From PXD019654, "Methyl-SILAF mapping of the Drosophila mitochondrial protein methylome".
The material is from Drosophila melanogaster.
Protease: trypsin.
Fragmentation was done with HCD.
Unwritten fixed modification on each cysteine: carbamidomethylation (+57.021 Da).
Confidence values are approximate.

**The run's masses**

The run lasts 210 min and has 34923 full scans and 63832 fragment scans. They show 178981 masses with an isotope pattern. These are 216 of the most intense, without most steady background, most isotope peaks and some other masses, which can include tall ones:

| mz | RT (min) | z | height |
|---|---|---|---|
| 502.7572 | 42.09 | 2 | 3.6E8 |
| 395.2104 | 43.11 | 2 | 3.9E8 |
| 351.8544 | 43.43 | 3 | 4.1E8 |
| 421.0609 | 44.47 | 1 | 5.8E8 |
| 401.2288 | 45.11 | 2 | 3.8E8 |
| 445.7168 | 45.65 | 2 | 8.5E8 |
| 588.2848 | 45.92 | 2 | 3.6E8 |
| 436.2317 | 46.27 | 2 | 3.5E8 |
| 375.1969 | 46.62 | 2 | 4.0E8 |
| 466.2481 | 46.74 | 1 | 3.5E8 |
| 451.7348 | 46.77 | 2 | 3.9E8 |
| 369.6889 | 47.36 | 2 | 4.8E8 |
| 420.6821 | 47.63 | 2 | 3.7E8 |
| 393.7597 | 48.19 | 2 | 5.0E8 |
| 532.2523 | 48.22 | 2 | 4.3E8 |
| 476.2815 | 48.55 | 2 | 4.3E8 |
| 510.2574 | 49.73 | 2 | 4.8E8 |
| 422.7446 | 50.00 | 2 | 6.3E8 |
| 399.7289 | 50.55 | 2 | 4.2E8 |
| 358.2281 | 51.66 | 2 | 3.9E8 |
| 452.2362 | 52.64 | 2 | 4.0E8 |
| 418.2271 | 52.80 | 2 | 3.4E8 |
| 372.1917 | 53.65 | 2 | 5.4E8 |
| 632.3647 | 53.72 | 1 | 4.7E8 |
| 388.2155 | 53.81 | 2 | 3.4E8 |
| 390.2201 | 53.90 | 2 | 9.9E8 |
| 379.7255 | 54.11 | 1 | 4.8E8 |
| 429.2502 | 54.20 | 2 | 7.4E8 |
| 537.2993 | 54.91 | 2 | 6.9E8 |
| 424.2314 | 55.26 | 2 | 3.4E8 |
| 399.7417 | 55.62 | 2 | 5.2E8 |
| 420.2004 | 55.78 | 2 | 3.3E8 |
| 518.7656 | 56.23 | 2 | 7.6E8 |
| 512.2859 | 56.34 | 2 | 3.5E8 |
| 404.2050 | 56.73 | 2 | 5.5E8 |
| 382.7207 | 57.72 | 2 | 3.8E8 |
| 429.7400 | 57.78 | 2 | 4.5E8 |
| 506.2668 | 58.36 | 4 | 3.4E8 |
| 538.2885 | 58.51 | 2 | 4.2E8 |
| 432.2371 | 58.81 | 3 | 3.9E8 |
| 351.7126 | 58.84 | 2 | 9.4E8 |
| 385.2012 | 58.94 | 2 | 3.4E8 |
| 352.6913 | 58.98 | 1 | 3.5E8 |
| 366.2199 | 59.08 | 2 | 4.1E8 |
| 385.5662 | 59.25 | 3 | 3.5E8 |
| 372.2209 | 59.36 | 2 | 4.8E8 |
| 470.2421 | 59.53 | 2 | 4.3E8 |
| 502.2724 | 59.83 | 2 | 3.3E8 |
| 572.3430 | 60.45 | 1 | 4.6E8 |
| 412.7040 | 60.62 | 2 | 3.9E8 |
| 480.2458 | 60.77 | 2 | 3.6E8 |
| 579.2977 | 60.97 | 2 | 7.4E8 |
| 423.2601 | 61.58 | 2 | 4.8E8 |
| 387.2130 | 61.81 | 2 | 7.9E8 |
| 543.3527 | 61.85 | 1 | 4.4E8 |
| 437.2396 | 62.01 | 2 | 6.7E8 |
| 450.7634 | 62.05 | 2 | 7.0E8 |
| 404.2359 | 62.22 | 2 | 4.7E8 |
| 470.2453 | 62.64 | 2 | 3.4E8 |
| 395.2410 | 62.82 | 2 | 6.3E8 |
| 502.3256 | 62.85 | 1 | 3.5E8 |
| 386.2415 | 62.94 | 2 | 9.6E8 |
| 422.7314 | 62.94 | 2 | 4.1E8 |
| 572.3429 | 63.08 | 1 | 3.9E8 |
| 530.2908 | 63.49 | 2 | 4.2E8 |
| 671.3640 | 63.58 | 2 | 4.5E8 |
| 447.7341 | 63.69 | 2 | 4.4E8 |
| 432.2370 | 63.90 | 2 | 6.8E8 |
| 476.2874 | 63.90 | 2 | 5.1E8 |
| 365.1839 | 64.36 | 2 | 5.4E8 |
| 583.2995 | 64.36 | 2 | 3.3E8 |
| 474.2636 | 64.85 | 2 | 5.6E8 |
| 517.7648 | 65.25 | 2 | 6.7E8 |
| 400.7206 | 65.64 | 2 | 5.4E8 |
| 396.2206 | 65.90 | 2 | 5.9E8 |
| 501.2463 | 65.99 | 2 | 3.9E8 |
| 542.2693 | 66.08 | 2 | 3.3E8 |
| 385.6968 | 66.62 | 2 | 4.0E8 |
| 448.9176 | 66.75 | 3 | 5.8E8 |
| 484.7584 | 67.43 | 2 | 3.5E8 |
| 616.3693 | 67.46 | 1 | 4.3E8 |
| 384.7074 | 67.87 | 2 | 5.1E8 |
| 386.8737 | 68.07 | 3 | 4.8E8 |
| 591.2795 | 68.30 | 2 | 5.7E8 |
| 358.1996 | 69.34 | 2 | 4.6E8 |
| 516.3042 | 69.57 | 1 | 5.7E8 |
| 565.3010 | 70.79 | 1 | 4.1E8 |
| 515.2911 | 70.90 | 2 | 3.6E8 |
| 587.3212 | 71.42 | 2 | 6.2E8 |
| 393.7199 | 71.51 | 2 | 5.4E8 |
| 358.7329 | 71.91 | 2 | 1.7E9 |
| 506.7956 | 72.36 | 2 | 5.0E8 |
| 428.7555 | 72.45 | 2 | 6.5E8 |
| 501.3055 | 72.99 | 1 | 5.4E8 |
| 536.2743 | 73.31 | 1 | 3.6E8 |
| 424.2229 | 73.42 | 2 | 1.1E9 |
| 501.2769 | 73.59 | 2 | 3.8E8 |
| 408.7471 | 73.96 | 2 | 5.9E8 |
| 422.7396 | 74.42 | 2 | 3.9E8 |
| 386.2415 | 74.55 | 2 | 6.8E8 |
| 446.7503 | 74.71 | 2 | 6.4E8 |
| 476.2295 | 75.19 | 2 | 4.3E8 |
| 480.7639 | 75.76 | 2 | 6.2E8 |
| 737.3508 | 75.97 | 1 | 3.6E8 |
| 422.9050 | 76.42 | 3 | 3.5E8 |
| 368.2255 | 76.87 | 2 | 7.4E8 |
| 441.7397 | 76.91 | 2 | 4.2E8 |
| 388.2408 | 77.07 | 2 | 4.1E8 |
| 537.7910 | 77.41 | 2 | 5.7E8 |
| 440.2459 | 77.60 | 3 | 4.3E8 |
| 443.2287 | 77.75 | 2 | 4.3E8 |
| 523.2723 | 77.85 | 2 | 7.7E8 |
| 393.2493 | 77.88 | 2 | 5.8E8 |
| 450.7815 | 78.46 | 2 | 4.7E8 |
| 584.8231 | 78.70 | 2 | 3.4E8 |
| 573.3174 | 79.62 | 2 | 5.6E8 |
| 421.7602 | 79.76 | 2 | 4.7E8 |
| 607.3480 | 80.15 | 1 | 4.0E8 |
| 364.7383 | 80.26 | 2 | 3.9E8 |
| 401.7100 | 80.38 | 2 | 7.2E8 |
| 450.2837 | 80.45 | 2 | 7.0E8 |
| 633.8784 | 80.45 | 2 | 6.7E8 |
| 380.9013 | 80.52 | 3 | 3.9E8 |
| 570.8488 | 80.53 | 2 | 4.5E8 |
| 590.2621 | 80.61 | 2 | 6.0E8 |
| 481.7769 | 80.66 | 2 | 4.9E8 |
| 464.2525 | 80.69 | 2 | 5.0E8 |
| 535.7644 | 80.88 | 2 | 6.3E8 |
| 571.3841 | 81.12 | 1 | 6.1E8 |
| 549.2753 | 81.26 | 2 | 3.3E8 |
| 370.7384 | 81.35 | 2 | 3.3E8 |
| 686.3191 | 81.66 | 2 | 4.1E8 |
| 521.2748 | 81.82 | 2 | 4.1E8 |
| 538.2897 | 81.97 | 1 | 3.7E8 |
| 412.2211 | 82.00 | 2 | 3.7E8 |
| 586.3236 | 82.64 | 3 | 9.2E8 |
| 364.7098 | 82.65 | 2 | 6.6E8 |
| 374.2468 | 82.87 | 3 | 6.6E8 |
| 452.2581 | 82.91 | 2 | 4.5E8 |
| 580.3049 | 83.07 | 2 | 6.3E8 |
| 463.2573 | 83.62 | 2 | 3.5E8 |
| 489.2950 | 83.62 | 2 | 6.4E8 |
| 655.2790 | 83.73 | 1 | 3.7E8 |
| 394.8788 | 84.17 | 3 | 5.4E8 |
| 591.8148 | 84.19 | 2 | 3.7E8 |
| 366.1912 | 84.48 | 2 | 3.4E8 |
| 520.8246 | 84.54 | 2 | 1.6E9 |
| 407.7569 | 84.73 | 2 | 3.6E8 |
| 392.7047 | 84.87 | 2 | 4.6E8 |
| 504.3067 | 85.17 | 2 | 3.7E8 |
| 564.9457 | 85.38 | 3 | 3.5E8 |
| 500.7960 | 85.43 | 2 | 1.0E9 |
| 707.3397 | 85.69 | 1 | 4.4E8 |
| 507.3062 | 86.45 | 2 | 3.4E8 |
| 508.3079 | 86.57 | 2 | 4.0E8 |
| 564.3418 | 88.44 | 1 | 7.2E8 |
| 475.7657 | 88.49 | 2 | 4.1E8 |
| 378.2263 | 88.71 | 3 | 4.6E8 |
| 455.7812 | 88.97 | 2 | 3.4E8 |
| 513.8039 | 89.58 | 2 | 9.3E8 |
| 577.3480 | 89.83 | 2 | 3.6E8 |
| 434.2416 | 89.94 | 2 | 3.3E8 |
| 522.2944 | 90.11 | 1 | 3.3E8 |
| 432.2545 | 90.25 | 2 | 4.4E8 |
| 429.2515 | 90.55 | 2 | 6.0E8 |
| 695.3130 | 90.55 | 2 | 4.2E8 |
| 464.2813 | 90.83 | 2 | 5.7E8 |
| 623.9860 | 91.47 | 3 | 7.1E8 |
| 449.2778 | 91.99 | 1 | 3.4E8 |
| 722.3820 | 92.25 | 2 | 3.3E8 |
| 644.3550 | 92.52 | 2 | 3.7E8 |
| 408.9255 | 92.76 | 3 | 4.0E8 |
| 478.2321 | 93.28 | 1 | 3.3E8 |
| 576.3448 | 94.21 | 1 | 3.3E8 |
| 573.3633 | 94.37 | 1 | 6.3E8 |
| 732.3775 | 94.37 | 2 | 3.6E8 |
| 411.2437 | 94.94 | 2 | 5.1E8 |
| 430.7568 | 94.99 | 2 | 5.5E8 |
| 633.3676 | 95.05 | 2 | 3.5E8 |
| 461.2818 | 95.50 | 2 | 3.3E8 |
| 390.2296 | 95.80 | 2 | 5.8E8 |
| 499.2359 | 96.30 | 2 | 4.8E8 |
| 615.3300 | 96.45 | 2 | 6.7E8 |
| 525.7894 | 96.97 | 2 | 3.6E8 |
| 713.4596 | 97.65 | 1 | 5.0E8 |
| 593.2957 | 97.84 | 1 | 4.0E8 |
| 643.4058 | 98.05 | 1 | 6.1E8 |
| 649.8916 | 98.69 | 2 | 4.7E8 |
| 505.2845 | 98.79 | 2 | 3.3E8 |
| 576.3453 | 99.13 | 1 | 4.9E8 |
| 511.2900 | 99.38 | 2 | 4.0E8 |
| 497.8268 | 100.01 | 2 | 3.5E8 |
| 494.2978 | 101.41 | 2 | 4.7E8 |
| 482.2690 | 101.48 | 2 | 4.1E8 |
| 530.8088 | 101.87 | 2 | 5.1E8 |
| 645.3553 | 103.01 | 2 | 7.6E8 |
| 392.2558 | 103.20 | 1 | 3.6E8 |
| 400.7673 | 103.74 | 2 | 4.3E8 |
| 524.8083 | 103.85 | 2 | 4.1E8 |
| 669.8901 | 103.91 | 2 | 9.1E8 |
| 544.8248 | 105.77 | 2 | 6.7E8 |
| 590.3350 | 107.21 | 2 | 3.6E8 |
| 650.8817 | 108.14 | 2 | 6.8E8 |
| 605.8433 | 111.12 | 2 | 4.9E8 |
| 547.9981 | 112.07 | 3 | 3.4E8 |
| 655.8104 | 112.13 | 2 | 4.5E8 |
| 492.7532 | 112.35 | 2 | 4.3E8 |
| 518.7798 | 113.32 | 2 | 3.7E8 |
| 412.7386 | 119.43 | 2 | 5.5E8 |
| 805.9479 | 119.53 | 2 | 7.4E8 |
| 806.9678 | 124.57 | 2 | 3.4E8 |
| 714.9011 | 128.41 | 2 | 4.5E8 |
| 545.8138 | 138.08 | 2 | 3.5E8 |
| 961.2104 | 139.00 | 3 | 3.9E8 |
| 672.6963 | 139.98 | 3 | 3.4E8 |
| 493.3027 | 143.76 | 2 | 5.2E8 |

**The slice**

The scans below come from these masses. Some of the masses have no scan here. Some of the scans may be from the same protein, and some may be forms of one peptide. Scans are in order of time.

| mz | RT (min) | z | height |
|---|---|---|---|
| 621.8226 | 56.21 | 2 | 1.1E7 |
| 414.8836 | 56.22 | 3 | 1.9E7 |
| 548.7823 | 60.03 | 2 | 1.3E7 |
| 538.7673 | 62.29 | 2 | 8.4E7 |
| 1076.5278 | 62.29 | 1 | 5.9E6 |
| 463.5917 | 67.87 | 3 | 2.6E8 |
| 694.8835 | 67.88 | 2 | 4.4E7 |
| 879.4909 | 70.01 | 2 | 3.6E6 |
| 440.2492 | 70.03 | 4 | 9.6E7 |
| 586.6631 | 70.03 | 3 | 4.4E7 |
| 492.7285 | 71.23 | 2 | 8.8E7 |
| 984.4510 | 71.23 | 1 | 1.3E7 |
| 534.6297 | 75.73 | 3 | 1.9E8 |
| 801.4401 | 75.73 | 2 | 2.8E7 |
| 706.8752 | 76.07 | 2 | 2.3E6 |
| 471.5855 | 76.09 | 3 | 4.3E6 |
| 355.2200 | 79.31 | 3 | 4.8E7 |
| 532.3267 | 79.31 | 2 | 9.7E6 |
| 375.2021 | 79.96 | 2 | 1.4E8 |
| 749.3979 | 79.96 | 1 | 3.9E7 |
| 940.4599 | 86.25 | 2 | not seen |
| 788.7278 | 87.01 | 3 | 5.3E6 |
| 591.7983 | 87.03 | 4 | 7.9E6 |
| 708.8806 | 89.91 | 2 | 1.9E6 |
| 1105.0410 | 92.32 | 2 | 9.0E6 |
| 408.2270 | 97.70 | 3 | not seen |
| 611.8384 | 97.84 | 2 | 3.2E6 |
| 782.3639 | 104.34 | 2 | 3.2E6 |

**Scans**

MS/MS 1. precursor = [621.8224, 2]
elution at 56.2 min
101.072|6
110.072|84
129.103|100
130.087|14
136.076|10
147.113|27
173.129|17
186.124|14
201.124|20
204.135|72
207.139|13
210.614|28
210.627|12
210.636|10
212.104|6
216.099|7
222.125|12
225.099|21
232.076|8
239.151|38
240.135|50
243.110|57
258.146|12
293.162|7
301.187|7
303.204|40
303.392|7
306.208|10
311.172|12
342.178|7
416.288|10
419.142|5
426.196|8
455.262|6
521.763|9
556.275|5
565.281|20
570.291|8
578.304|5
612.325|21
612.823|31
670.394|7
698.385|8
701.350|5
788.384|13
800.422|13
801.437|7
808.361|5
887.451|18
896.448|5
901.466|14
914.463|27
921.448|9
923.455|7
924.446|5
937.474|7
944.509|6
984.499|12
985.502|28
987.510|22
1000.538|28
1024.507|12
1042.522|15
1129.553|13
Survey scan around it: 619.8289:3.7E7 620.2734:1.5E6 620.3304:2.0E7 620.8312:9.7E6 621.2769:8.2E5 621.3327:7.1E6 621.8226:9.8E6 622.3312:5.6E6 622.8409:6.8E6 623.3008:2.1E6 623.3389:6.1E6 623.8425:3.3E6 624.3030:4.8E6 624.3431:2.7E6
Sequences that fit: {"ISGASEKDIVHS": 0.99}
Interpreted peaks:
* 243.110 = y2
* 342.178 = y3
* 455.262 = y4
* 570.291 = y5
* 698.385 = y6
* 914.463 = y8
* 985.502 = y9
* 1042.522 = y10
* 521.763 = y10^2+
* 1129.553 = y11
* 565.281 = y11^2+
* 201.124 = b2
* 258.146 = b3
* 788.384 = b8
* 901.466 = b9
* 1000.538 = b10
* 225.099 = y2-H2O
* 896.448 = y8-H2O
* 1024.507 = y10-H2O
* 556.275 = y11-H2O^2+
* 240.135 = b3-H2O
* 311.172 = b4-H2O
* 173.129 = a2
* 612.823 = precursor-H2O^2+
* 216.099 = internal SGA
* 110.072 = imm(H)

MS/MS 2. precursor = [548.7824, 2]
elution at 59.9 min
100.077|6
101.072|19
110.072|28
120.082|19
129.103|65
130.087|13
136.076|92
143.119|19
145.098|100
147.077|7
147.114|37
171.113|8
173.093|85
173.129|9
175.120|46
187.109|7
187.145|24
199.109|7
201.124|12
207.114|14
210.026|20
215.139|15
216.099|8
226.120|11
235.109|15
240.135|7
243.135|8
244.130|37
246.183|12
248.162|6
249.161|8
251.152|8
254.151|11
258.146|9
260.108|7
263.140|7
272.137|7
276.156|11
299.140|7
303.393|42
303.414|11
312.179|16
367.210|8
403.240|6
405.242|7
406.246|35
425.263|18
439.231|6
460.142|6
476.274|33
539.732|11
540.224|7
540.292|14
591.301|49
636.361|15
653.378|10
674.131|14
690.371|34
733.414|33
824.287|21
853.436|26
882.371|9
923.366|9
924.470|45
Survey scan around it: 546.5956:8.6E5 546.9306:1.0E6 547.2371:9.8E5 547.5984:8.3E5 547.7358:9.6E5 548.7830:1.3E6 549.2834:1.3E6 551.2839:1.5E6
Sequences that fit: {"TAAYVN[Deamidated]SIEK": 0.99}
Interpreted peaks:
* 147.114 = y1
* 276.156 = y2
* 476.274 = y4
* 591.301 = y5
* 690.371 = y6
* 853.436 = y7
* 924.470 = y8
* 173.093 = b2
* 244.130 = b3
* 129.103 = y1-H2O
* 130.087 = y1-NH3
* 258.146 = y2-H2O
* 226.120 = b3-H2O
* 145.098 = a2
* 173.129 = internal SI-CO
* 201.124 = internal SI
* 207.114 = internal AY-CO
* 215.139 = internal IE-CO
* 235.109 = internal AY
* 243.135 = internal IE
* 263.140 = internal YV
* 136.076 = imm(Y)

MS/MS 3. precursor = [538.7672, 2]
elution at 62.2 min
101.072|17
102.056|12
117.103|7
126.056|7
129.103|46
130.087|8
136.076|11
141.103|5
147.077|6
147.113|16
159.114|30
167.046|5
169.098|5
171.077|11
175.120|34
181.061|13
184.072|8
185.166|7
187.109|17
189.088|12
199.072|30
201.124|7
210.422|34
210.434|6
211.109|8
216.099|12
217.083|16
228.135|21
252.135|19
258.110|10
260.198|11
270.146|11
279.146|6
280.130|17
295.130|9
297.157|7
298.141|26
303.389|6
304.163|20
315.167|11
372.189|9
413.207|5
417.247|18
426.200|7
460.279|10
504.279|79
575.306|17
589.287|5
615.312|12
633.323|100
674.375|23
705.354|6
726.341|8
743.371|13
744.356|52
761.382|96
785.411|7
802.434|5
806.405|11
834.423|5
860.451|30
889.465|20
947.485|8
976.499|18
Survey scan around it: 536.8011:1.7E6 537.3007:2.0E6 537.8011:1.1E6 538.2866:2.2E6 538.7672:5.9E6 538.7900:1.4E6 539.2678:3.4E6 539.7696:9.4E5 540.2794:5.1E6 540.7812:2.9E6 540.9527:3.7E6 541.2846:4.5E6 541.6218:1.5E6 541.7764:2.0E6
Sequences that fit: {"ESVQESLER": 0.99}
Interpreted peaks:
* 175.120 = y1
* 304.163 = y2
* 417.247 = y3
* 504.279 = y4
* 633.323 = y5
* 761.382 = y6
* 860.451 = y7
* 947.485 = y8
* 217.083 = b2
* 615.312 = y5-H2O
* 743.371 = y6-H2O
* 744.356 = y6-NH3
* 372.189 = y6-H2O^2+
* 199.072 = b2-H2O
* 298.141 = b3-H2O
* 426.200 = b4-H2O
* 102.056 = a1
* 189.088 = a2
* 159.114 = internal SV-CO
* 169.098 = internal SV-H2O
* 187.109 = internal SV
* 201.124 = internal SL
* 228.135 = internal VQ
* 258.110 = internal QE
* 297.157 = internal SVQ-H2O
* 315.167 = internal SVQ
* 101.072 = imm(Q)

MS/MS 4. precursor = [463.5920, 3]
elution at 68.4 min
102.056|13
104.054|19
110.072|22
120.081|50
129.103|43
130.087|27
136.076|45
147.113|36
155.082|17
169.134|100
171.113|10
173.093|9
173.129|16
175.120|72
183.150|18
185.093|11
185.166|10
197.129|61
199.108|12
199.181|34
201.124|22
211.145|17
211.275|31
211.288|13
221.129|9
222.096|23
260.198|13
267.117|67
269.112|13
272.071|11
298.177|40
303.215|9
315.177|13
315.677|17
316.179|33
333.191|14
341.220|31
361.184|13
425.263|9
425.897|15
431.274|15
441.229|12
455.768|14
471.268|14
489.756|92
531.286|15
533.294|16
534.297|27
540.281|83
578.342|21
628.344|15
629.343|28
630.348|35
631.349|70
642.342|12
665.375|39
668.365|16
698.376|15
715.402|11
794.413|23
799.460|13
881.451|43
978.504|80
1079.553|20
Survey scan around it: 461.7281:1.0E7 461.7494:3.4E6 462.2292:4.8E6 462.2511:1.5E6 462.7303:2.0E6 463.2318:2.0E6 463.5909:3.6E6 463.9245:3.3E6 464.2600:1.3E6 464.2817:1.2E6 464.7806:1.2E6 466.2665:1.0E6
Sequences that fit: {"IPVTPSESFQKR": 0.99}
Interpreted peaks:
* 175.120 = y1
* 303.215 = y2
* 431.274 = y3
* 578.342 = y4
* 665.375 = y5
* 333.191 = y5^2+
* 794.413 = y6
* 881.451 = y7
* 441.229 = y7^2+
* 978.504 = y8
* 489.756 = y8^2+
* 1079.553 = y9
* 540.281 = y9^2+
* 425.897 = y11^3+
* 211.145 = b2
* 183.150 = a2
* 298.177 = internal PVT
* 102.056 = imm(E)
* 120.081 = imm(F)

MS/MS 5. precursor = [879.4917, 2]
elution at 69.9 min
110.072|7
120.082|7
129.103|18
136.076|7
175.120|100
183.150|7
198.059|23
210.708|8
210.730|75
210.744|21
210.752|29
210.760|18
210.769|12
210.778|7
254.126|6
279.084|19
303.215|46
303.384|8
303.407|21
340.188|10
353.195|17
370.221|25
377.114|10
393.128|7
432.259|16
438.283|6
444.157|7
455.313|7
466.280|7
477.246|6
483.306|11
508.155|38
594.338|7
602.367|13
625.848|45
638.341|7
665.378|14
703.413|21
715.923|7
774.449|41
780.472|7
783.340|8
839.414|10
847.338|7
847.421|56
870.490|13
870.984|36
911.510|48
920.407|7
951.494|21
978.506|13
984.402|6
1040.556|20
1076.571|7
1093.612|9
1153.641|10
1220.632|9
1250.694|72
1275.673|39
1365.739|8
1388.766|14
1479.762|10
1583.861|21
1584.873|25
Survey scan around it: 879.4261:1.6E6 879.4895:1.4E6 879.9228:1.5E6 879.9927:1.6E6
Compared with scan 4, the neutral mass is about 369.21 Da heavier. Recurring here: that scan's y1, y2, y5 and y8.
Sequences that fit: {"VGGRIPVTPSESFQKR": 0.90}
Interpreted peaks:
* 175.120 = y1
* 303.215 = y2
* 665.378 = y5
* 978.506 = y8
* 1275.673 = y11
* 638.341 = y11^2+
* 1388.766 = y12
* 370.221 = b4
* 483.306 = b5
* 780.472 = b8
* 1093.612 = b11
* 1583.861 = b15
* 353.195 = b4-NH3
* 466.280 = b5-NH3
* 1076.571 = b11-NH3
* 129.103 = a2
* 455.313 = a5
* 870.490 = precursor-H2O^2+
* 870.984 = precursor-NH3^2+
* 120.082 = imm(F)
* 1584.873 = b15 13C
Probably co-isolated: M[Oxidation]MNDPLEHATGIEKR/2 at m/z 879.42, with b2 279.084, b3 393.128, y3 432.259, b4 508.155, y5 602.367, y6 703.413, y7 774.449, b7 847.338, y8 911.510, b8 984.402, y9 1040.556, y10 1153.641, y11 1250.694, y13 1479.762

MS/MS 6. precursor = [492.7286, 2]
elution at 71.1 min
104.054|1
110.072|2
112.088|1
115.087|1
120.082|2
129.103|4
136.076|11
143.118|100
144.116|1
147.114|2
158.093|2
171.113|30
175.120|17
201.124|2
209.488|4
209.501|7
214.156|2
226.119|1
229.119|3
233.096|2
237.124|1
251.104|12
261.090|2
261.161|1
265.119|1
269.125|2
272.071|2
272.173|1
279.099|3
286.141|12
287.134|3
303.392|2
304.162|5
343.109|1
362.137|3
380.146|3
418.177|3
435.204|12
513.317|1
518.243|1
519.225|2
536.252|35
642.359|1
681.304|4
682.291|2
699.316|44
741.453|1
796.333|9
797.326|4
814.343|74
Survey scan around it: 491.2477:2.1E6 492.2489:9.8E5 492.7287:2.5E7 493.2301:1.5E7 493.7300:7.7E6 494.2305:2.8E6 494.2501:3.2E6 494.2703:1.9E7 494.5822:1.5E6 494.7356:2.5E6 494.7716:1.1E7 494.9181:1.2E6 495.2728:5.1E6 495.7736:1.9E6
Sequences that fit: {"GLDYTMER": 0.99}
Interpreted peaks:
* 175.120 = y1
* 304.162 = y2
* 435.204 = y3
* 536.252 = y4
* 699.316 = y5
* 814.343 = y6
* 171.113 = b2
* 286.141 = b3
* 158.093 = y1-NH3
* 287.134 = y2-NH3
* 418.177 = y3-NH3
* 518.243 = y4-H2O
* 519.225 = y4-NH3
* 682.291 = y5-NH3
* 796.333 = y6-H2O
* 143.118 = a2
* 201.124 = internal LD-CO
* 229.119 = internal LD
* 233.096 = internal TM
* 237.124 = internal YT-CO
* 251.104 = internal DY-CO
* 261.090 = internal ME
* 265.119 = internal YT
* 279.099 = internal DY
* 362.137 = internal TME
* 380.146 = internal DYT
* 104.054 = imm(M)
* 112.088 = imm(R-NH3)
* 136.076 = imm(Y)

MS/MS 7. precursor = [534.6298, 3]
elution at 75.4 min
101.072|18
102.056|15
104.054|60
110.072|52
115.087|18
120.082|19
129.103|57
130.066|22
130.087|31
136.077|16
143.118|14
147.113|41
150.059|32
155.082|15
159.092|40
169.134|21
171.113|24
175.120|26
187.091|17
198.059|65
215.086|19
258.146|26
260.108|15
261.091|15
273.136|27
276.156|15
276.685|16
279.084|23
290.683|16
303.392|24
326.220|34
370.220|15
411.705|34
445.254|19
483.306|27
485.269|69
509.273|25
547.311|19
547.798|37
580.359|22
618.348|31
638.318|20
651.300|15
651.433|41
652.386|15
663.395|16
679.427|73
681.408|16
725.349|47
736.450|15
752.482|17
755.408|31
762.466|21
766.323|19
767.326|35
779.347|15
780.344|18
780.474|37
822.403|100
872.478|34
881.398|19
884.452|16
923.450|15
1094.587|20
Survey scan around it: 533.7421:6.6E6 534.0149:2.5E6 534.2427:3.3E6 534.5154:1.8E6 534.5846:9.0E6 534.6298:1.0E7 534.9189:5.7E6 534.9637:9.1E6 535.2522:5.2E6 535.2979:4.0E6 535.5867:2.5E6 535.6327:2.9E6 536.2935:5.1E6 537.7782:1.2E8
Relative to scan 5, this peptide measures about 156.10 Da lighter. Recurring here: that scan's b4, b5 and b8. Shifted by that mass: scan 5's y2 to 147.113 (y1 here), y5 to 509.273 (y4 here), y8 to 822.403 (y7 here).
Sequences that fit: {"VGGRIPVTPSESFQK": 0.99}
Interpreted peaks:
* 147.113 = y1
* 509.273 = y4
* 638.318 = y5
* 725.349 = y6
* 822.403 = y7
* 411.705 = y7^2+
* 923.450 = y8
* 370.220 = b4
* 483.306 = b5
* 580.359 = b6
* 290.683 = b6^2+
* 679.427 = b7
* 780.474 = b8
* 547.311 = b11^2+
* 130.087 = y1-NH3
* 258.146 = y2-NH3
* 762.466 = b8-H2O
* 129.103 = a2
* 651.433 = a7
* 752.482 = a8
* 101.072 = imm(Q)
* 102.056 = imm(E)
* 120.082 = imm(F)

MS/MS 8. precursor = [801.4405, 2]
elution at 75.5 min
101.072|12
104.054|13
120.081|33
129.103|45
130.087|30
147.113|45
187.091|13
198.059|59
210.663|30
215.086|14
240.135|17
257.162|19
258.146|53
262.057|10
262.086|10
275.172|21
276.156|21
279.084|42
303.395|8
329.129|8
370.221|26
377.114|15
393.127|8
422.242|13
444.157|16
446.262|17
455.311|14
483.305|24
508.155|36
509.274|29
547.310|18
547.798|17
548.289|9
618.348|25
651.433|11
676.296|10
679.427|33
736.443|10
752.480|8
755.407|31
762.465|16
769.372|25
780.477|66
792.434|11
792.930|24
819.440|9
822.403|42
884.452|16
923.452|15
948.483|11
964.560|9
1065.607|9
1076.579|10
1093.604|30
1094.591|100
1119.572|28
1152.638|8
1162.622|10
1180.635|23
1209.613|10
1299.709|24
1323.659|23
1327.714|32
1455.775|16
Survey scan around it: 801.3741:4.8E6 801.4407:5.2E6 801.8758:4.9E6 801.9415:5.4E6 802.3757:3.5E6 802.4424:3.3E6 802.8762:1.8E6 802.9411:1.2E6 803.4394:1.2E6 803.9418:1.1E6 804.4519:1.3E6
Same neutral mass as scan 7, in a different charge state and at about the same time. Shared peaks include scan 7's b5, b7, b8, b11^2+, y1, y4, y7 and y8.
Sequences that fit: {"VGGRIPVTPSESFQK": 0.99}
Interpreted peaks:
* 147.113 = y1
* 275.172 = y2
* 422.242 = y3
* 509.274 = y4
* 822.403 = y7
* 923.452 = y8
* 1119.572 = y10
* 370.221 = b4
* 483.305 = b5
* 679.427 = b7
* 780.477 = b8
* 964.560 = b10
* 1093.604 = b11
* 547.310 = b11^2+
* 1180.635 = b12
* 1327.714 = b13
* 1455.775 = b14
* 130.087 = y1-NH3
* 257.162 = y2-H2O
* 258.146 = y2-NH3
* 762.465 = b8-H2O
* 1076.579 = b11-NH3
* 1162.622 = b12-H2O
* 129.103 = a2
* 455.311 = a5
* 651.433 = a7
* 752.480 = a8
* 1065.607 = a11
* 1152.638 = a12
* 1299.709 = a13
* 792.434 = precursor-H2O^2+
* 792.930 = precursor-NH3^2+
* 676.296 = internal PSESFQ
* 101.072 = imm(Q)
* 120.081 = imm(F)
Probably co-isolated: M[Oxidation]MNDPLEHATGIEK/2 at m/z 801.37, with y2 276.156, b2 279.084, b3 393.127, y4 446.262, b4 508.155, y6 618.348, y7 755.407, y8 884.452, y10 1094.591, y11 1209.613, y12 1323.659

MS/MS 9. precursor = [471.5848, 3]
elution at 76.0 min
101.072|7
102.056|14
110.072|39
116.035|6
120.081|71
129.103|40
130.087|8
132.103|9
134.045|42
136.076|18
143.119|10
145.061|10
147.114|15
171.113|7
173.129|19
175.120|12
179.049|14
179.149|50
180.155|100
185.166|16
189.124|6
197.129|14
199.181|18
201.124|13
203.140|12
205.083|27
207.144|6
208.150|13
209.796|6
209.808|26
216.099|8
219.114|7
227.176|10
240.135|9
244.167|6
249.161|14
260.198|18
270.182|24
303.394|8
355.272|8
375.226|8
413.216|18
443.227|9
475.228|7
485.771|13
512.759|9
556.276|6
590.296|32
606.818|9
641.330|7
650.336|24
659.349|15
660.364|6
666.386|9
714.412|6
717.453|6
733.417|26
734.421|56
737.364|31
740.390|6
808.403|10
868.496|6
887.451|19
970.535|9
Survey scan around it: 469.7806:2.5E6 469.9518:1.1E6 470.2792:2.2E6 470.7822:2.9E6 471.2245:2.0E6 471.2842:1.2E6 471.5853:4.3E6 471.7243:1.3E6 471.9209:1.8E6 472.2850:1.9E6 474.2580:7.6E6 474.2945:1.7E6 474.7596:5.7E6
Relative to scan 1, the neutral mass is about 170.10 Da heavier. Recurring here: that scan's b2. Shifted by that mass, divided by the ion's charge: scan 1's y2 to 413.216 (y4 here), y5 to 740.390 (y7 here), y6 to 868.496 (y8 here), y10^2+ to 606.818 (y12^2+ here), y11^2+ to 650.336 (y13^2+ here).
Sequences that fit: {"ISGASEKDIVHSGL": 0.90}
Interpreted peaks:
* 132.103 = y1
* 189.124 = y2
* 413.216 = y4
* 740.390 = y7
* 868.496 = y8
* 606.818 = y12^2+
* 650.336 = y13^2+
* 201.124 = b2
* 641.330 = b13^2+
* 171.113 = y2-H2O
* 240.135 = b3-H2O
* 173.129 = a2
* 102.056 = imm(E)
* 110.072 = imm(H)

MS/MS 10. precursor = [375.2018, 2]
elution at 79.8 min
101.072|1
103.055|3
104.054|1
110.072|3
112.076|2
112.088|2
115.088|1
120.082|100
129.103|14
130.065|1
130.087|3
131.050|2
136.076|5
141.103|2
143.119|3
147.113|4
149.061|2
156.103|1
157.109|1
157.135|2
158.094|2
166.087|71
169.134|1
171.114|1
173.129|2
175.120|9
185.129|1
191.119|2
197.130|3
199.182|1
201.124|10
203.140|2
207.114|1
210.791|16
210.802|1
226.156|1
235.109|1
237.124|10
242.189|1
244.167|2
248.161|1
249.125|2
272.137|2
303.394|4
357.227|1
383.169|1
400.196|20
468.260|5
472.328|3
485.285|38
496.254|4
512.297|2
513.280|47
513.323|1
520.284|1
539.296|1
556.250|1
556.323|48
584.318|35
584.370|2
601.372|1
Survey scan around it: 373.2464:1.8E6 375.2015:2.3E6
Sequences that fit: {"RDAGLAF": 0.85}
Interpreted peaks:
* 166.087 = y1
* 237.124 = y2
* 272.137 = b2
* 400.196 = b4
* 513.280 = b5
* 584.318 = b6
* 383.169 = b4-NH3
* 496.254 = b5-NH3
* 485.285 = a5
* 556.323 = a6
* 143.119 = internal GL-CO
* 157.135 = internal LA-CO
* 171.114 = internal GL
* 185.129 = internal LA
* 112.088 = imm(R-NH3)
* 120.082 = imm(F)

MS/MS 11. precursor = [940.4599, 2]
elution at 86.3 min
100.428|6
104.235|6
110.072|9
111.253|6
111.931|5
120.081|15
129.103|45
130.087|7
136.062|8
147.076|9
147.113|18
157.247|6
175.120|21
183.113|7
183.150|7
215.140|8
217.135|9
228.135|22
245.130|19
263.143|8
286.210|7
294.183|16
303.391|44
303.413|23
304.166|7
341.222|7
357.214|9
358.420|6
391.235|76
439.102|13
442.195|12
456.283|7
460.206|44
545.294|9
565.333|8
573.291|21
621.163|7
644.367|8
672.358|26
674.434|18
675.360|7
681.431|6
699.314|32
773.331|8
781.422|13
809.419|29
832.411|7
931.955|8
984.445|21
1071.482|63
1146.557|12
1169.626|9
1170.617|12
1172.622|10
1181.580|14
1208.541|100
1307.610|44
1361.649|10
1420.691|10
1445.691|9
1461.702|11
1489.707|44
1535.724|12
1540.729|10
Compared with scan 6, the neutral mass is about 895.46 Da heavier. Recurring here: that scan's y1, y2 and y5. Moved by the same mass: that scan's b3 to 1181.580 (b11 here).
Sequences that fit: {"SEKDIVHSGLDYTMER": 0.90}
Interpreted peaks:
* 175.120 = y1
* 304.166 = y2
* 699.314 = y5
* 984.445 = y8
* 1071.482 = y9
* 1208.541 = y10
* 1307.610 = y11
* 1420.691 = y12
* 1535.724 = y13
* 832.411 = y14^2+
* 460.206 = b4
* 573.291 = b5
* 672.358 = b6
* 809.419 = b7
* 1181.580 = b11
* 1445.691 = b13
* 442.195 = b4-H2O
* 545.294 = a5
* 644.367 = a6
* 781.422 = a7
* 357.214 = internal KDI
* 456.283 = internal KDIV
* 110.072 = imm(H)

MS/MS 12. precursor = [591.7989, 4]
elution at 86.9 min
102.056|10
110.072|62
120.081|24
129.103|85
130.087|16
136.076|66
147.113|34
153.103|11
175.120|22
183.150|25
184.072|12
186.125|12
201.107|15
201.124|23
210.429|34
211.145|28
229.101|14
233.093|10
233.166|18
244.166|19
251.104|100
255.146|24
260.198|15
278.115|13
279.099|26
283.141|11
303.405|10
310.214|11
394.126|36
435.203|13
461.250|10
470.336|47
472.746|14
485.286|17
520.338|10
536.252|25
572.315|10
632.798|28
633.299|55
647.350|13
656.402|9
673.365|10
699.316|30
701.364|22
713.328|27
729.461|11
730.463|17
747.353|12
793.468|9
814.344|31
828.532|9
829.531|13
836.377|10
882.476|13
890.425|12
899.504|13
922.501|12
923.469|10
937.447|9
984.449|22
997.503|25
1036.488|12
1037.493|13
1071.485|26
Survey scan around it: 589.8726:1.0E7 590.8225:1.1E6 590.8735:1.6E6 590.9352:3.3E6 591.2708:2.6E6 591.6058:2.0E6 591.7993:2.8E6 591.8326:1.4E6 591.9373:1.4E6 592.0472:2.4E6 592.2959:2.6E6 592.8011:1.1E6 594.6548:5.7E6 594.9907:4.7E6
Relative to scan 11, the neutral mass is about 484.26 Da heavier. Shared peaks include that scan's y1, y5, y8 and y9.
Sequences that fit: {"RISGASEKDIVHSGLDYTMER": 0.99}
Interpreted peaks:
* 175.120 = y1
* 435.203 = y3
* 536.252 = y4
* 699.316 = y5
* 814.344 = y6
* 984.449 = y8
* 1071.485 = y9
* 485.286 = b5
* 572.315 = b6
* 701.364 = b7
* 472.746 = b9^2+
* 647.350 = b12^2+
* 673.365 = a7
* 102.056 = imm(E)
* 110.072 = imm(H)
* 136.076 = imm(Y)

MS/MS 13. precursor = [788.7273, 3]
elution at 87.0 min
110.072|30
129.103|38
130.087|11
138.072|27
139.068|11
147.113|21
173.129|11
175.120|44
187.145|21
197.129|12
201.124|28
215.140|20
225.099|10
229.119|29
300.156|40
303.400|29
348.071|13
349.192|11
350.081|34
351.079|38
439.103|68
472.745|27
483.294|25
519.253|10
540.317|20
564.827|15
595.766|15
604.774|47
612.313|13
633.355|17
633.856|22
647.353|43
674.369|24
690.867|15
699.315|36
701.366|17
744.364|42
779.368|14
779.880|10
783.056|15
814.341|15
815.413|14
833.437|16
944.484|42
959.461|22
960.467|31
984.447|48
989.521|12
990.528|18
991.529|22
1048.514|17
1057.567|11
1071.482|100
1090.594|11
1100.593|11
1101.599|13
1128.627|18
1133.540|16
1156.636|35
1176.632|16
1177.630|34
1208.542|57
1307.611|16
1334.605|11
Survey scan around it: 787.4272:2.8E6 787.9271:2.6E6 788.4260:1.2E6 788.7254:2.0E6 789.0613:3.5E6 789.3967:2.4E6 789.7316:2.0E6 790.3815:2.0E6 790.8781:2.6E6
Same neutral mass as scan 12, in a different charge state and at about the same time. The peaks in common include scan 12's b7, b9^2+, b12^2+, y1, y5, y6, y8 and y9.
Sequences that fit: {"RISGASEKDIVHSGLDYTMER": 0.90}
Interpreted peaks:
* 175.120 = y1
* 699.315 = y5
* 814.341 = y6
* 984.447 = y8
* 1071.482 = y9
* 1208.542 = y10
* 604.774 = y10^2+
* 1307.611 = y11
* 701.366 = b7
* 944.484 = b9
* 472.745 = b9^2+
* 1057.567 = b10
* 1156.636 = b11
* 647.353 = b12^2+
* 690.867 = b13^2+
* 833.437 = b16^2+
* 595.766 = y10-H2O^2+
* 783.056 = precursor-NH3^3+
* 110.072 = imm(H)

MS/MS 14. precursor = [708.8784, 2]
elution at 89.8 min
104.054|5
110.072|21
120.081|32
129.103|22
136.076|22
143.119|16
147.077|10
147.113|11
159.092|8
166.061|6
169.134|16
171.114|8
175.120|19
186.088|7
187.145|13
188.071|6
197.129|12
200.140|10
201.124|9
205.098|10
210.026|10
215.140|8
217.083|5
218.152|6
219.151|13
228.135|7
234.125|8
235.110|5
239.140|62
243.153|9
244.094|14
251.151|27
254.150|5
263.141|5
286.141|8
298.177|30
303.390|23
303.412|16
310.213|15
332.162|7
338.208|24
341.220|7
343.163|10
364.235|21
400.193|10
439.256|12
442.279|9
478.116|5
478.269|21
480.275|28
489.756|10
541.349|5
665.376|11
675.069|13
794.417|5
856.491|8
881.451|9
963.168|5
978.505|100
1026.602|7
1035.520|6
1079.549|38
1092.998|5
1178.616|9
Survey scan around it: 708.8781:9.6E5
Compared with scan 4, this peptide measures about 27.99 Da heavier. The peaks in common include that scan's y1, y5, y6, y7, y8, y8^2+ and y9. Moved by the same mass: scan 4's b2 to 239.140.
Sequences that fit: {"[Formyl]-IPVTPSESFQKR": 0.80}
Interpreted peaks:
* 175.120 = y1
* 665.376 = y5
* 794.417 = y6
* 881.451 = y7
* 978.505 = y8
* 489.756 = y8^2+
* 1079.549 = y9
* 1178.616 = y10
* 239.140 = b2
* 338.208 = b3
* 439.256 = b4
* 310.213 = a3
* 286.141 = internal TPS
* 298.177 = internal PVT
* 120.081 = imm(F)

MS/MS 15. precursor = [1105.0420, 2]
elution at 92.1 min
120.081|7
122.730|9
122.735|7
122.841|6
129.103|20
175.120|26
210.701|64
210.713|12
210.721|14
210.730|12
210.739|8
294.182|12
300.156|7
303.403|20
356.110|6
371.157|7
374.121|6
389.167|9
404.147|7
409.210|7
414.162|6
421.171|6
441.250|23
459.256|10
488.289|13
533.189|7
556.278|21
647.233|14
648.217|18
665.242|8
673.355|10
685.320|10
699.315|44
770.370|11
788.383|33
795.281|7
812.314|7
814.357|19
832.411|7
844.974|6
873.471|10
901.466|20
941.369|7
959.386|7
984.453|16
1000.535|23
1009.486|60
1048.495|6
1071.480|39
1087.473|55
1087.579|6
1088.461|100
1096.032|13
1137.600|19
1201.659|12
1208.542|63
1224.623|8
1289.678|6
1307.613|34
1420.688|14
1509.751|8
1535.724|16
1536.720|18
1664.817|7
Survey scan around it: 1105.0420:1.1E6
Sequences that fit: {"ISGASEKDIVHSGLDYTMER via the M+1 peak": 0.90}
Interpreted peaks:
* 175.120 = y1
* 699.315 = y5
* 984.453 = y8
* 1071.480 = y9
* 1208.542 = y10
* 1307.613 = y11
* 1420.688 = y12
* 1535.724 = y13
* 832.411 = y14^2+
* 673.355 = b7
* 788.383 = b8
* 901.466 = b9
* 1000.535 = b10
* 1137.600 = b11
* 1224.623 = b12
* 1509.751 = b15
* 770.370 = b8-H2O
* 873.471 = a9
* 1096.032 = precursor-NH3^2+
* 1536.720 = y13 13C

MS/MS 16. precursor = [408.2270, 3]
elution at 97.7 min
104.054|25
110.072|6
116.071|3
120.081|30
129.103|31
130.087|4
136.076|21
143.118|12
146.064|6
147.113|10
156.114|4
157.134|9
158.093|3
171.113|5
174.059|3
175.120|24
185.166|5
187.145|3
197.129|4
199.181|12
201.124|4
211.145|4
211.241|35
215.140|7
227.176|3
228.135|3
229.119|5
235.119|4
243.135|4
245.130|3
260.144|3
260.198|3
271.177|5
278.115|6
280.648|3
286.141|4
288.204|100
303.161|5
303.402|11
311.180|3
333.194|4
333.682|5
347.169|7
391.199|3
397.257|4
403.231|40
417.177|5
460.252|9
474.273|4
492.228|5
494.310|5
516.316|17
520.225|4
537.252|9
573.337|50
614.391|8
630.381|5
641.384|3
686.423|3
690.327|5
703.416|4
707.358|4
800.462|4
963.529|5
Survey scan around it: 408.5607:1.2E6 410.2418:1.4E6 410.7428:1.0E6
Sequences that fit: {"MKYNLGLDLR": 0.99}
Interpreted peaks:
* 175.120 = y1
* 288.204 = y2
* 403.231 = y3
* 516.316 = y4
* 573.337 = y5
* 686.423 = y6
* 800.462 = y7
* 963.529 = y8
* 260.144 = b2
* 537.252 = b4
* 707.358 = b6
* 158.093 = y1-NH3
* 271.177 = y2-NH3
* 520.225 = b4-NH3
* 690.327 = b6-NH3
* 143.118 = internal LG-CO
* 171.113 = internal LG
* 201.124 = internal LD-CO
* 228.135 = internal NL
* 229.119 = internal LD
* 278.115 = internal YN
* 286.141 = internal GLD
* 391.199 = internal YNL
* 104.054 = imm(M)
* 136.076 = imm(Y)

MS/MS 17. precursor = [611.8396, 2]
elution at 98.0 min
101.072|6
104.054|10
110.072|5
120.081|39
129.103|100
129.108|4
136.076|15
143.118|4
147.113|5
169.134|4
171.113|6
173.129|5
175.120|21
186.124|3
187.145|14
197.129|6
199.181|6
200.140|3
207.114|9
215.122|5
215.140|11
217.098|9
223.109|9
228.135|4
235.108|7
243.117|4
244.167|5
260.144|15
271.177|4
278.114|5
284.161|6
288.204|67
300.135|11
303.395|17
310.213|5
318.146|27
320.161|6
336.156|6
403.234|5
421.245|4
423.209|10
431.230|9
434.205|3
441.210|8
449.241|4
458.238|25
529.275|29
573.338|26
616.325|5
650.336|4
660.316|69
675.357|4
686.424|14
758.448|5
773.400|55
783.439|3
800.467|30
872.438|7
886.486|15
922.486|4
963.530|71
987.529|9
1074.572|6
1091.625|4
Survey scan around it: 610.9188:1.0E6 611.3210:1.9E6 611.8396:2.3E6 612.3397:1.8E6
Same neutral mass as scan 16, in a different charge state and at about the same time. The peaks in common include that scan's b2, y1, y2, y3, y5, y6, y7 and y8.
Sequences that fit: {"MKYNLGLDLR": 0.99}
Interpreted peaks:
* 175.120 = y1
* 288.204 = y2
* 403.234 = y3
* 573.338 = y5
* 686.424 = y6
* 800.467 = y7
* 963.530 = y8
* 1091.625 = y9
* 260.144 = b2
* 423.209 = b3
* 650.336 = b5
* 271.177 = y2-NH3
* 783.439 = y7-NH3
* 243.117 = b2-NH3
* 104.054 = imm(M)
* 136.076 = imm(Y)

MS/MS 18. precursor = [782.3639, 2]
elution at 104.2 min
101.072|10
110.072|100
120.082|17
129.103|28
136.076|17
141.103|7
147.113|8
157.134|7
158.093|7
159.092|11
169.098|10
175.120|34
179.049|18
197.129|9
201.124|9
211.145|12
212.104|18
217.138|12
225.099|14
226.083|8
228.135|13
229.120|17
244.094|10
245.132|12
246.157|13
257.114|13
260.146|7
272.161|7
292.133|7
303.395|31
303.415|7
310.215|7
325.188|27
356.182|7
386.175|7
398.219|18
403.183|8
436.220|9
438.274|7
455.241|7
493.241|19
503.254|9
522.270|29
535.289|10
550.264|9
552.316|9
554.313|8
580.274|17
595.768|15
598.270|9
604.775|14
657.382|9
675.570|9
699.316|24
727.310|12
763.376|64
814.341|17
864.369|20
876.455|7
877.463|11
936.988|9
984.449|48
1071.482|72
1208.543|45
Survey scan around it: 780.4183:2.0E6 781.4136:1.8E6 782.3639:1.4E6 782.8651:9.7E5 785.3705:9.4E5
Against scan 11, the neutral mass is about 316.19 Da lighter. Shared peaks include that scan's y1, y5, y8, y9 and y10.
Sequences that fit: {"[Formyl]-DIVHSGLDYTMER": 0.80}
Interpreted peaks:
* 175.120 = y1
* 699.316 = y5
* 814.341 = y6
* 984.449 = y8
* 1071.482 = y9
* 1208.543 = y10
* 604.775 = y10^2+
* 257.114 = b2
* 356.182 = b3
* 493.241 = b4
* 580.274 = b5
* 158.093 = y1-NH3
* 595.768 = y10-H2O^2+
* 229.120 = a2
* 225.099 = internal HS
* 110.072 = imm(H)
* 136.076 = imm(Y)

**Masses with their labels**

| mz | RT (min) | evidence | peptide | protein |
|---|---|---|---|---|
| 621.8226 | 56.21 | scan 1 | ISGASEKDIVHS | Gdh |
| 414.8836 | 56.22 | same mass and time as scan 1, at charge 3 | ISGASEKDIVHS | Gdh |
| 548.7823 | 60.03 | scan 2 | TAAYVN[Deamidated]SIEK | Gdh |
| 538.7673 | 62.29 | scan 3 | ESVQESLER | Gdh |
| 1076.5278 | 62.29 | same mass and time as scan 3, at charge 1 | ESVQESLER | Gdh |
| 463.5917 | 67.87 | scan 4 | IPVTPSESFQKR | Gdh |
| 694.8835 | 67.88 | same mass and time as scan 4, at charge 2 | IPVTPSESFQKR | Gdh |
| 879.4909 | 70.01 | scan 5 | VGGRIPVTPSESFQKR | Gdh |
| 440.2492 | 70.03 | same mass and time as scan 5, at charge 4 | VGGRIPVTPSESFQKR | Gdh |
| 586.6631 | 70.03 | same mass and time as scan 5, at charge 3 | VGGRIPVTPSESFQKR | Gdh |
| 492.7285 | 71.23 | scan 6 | GLDYTMER | Gdh |
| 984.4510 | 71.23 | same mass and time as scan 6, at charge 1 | GLDYTMER | Gdh |
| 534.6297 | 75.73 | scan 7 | VGGRIPVTPSESFQK | Gdh |
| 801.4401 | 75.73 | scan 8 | VGGRIPVTPSESFQK | Gdh |
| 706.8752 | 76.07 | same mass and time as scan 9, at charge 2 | ISGASEKDIVHSGL | Gdh |
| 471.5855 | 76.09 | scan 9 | ISGASEKDIVHSGL | Gdh |
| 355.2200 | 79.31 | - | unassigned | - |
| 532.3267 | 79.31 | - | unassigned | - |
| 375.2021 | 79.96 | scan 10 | RDAGLAF | Gdh |
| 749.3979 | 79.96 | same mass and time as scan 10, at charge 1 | RDAGLAF | Gdh |
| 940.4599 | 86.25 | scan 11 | SEKDIVHSGLDYTMER | Gdh |
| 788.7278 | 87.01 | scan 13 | RISGASEKDIVHSGLDYTMER | Gdh |
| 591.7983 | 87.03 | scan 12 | RISGASEKDIVHSGLDYTMER | Gdh |
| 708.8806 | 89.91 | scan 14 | [Formyl]-IPVTPSESFQKR (uncertain) | Gdh, if the peptide is right |
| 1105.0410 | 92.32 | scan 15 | ISGASEKDIVHSGLDYTMER via the M+1 peak | Gdh |
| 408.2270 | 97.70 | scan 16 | MKYNLGLDLR | Gdh |
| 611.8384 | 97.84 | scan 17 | MKYNLGLDLR | Gdh |
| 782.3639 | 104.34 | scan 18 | [Formyl]-DIVHSGLDYTMER (uncertain) | Gdh, if the peptide is right |

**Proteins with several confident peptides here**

- Scans 1, 2, 3, 4, 5, 6, 7, 8, 9, 10, 11, 12, 13, 15, 16 and 17: 13 peptides of Glutamate dehydrogenase, mitochondrial (Gdh, P54385). These scans cover residues 473-481, 486-521, 531-550 and 556-562 of its 562 residues. Scans 14 and 18 may belong here too.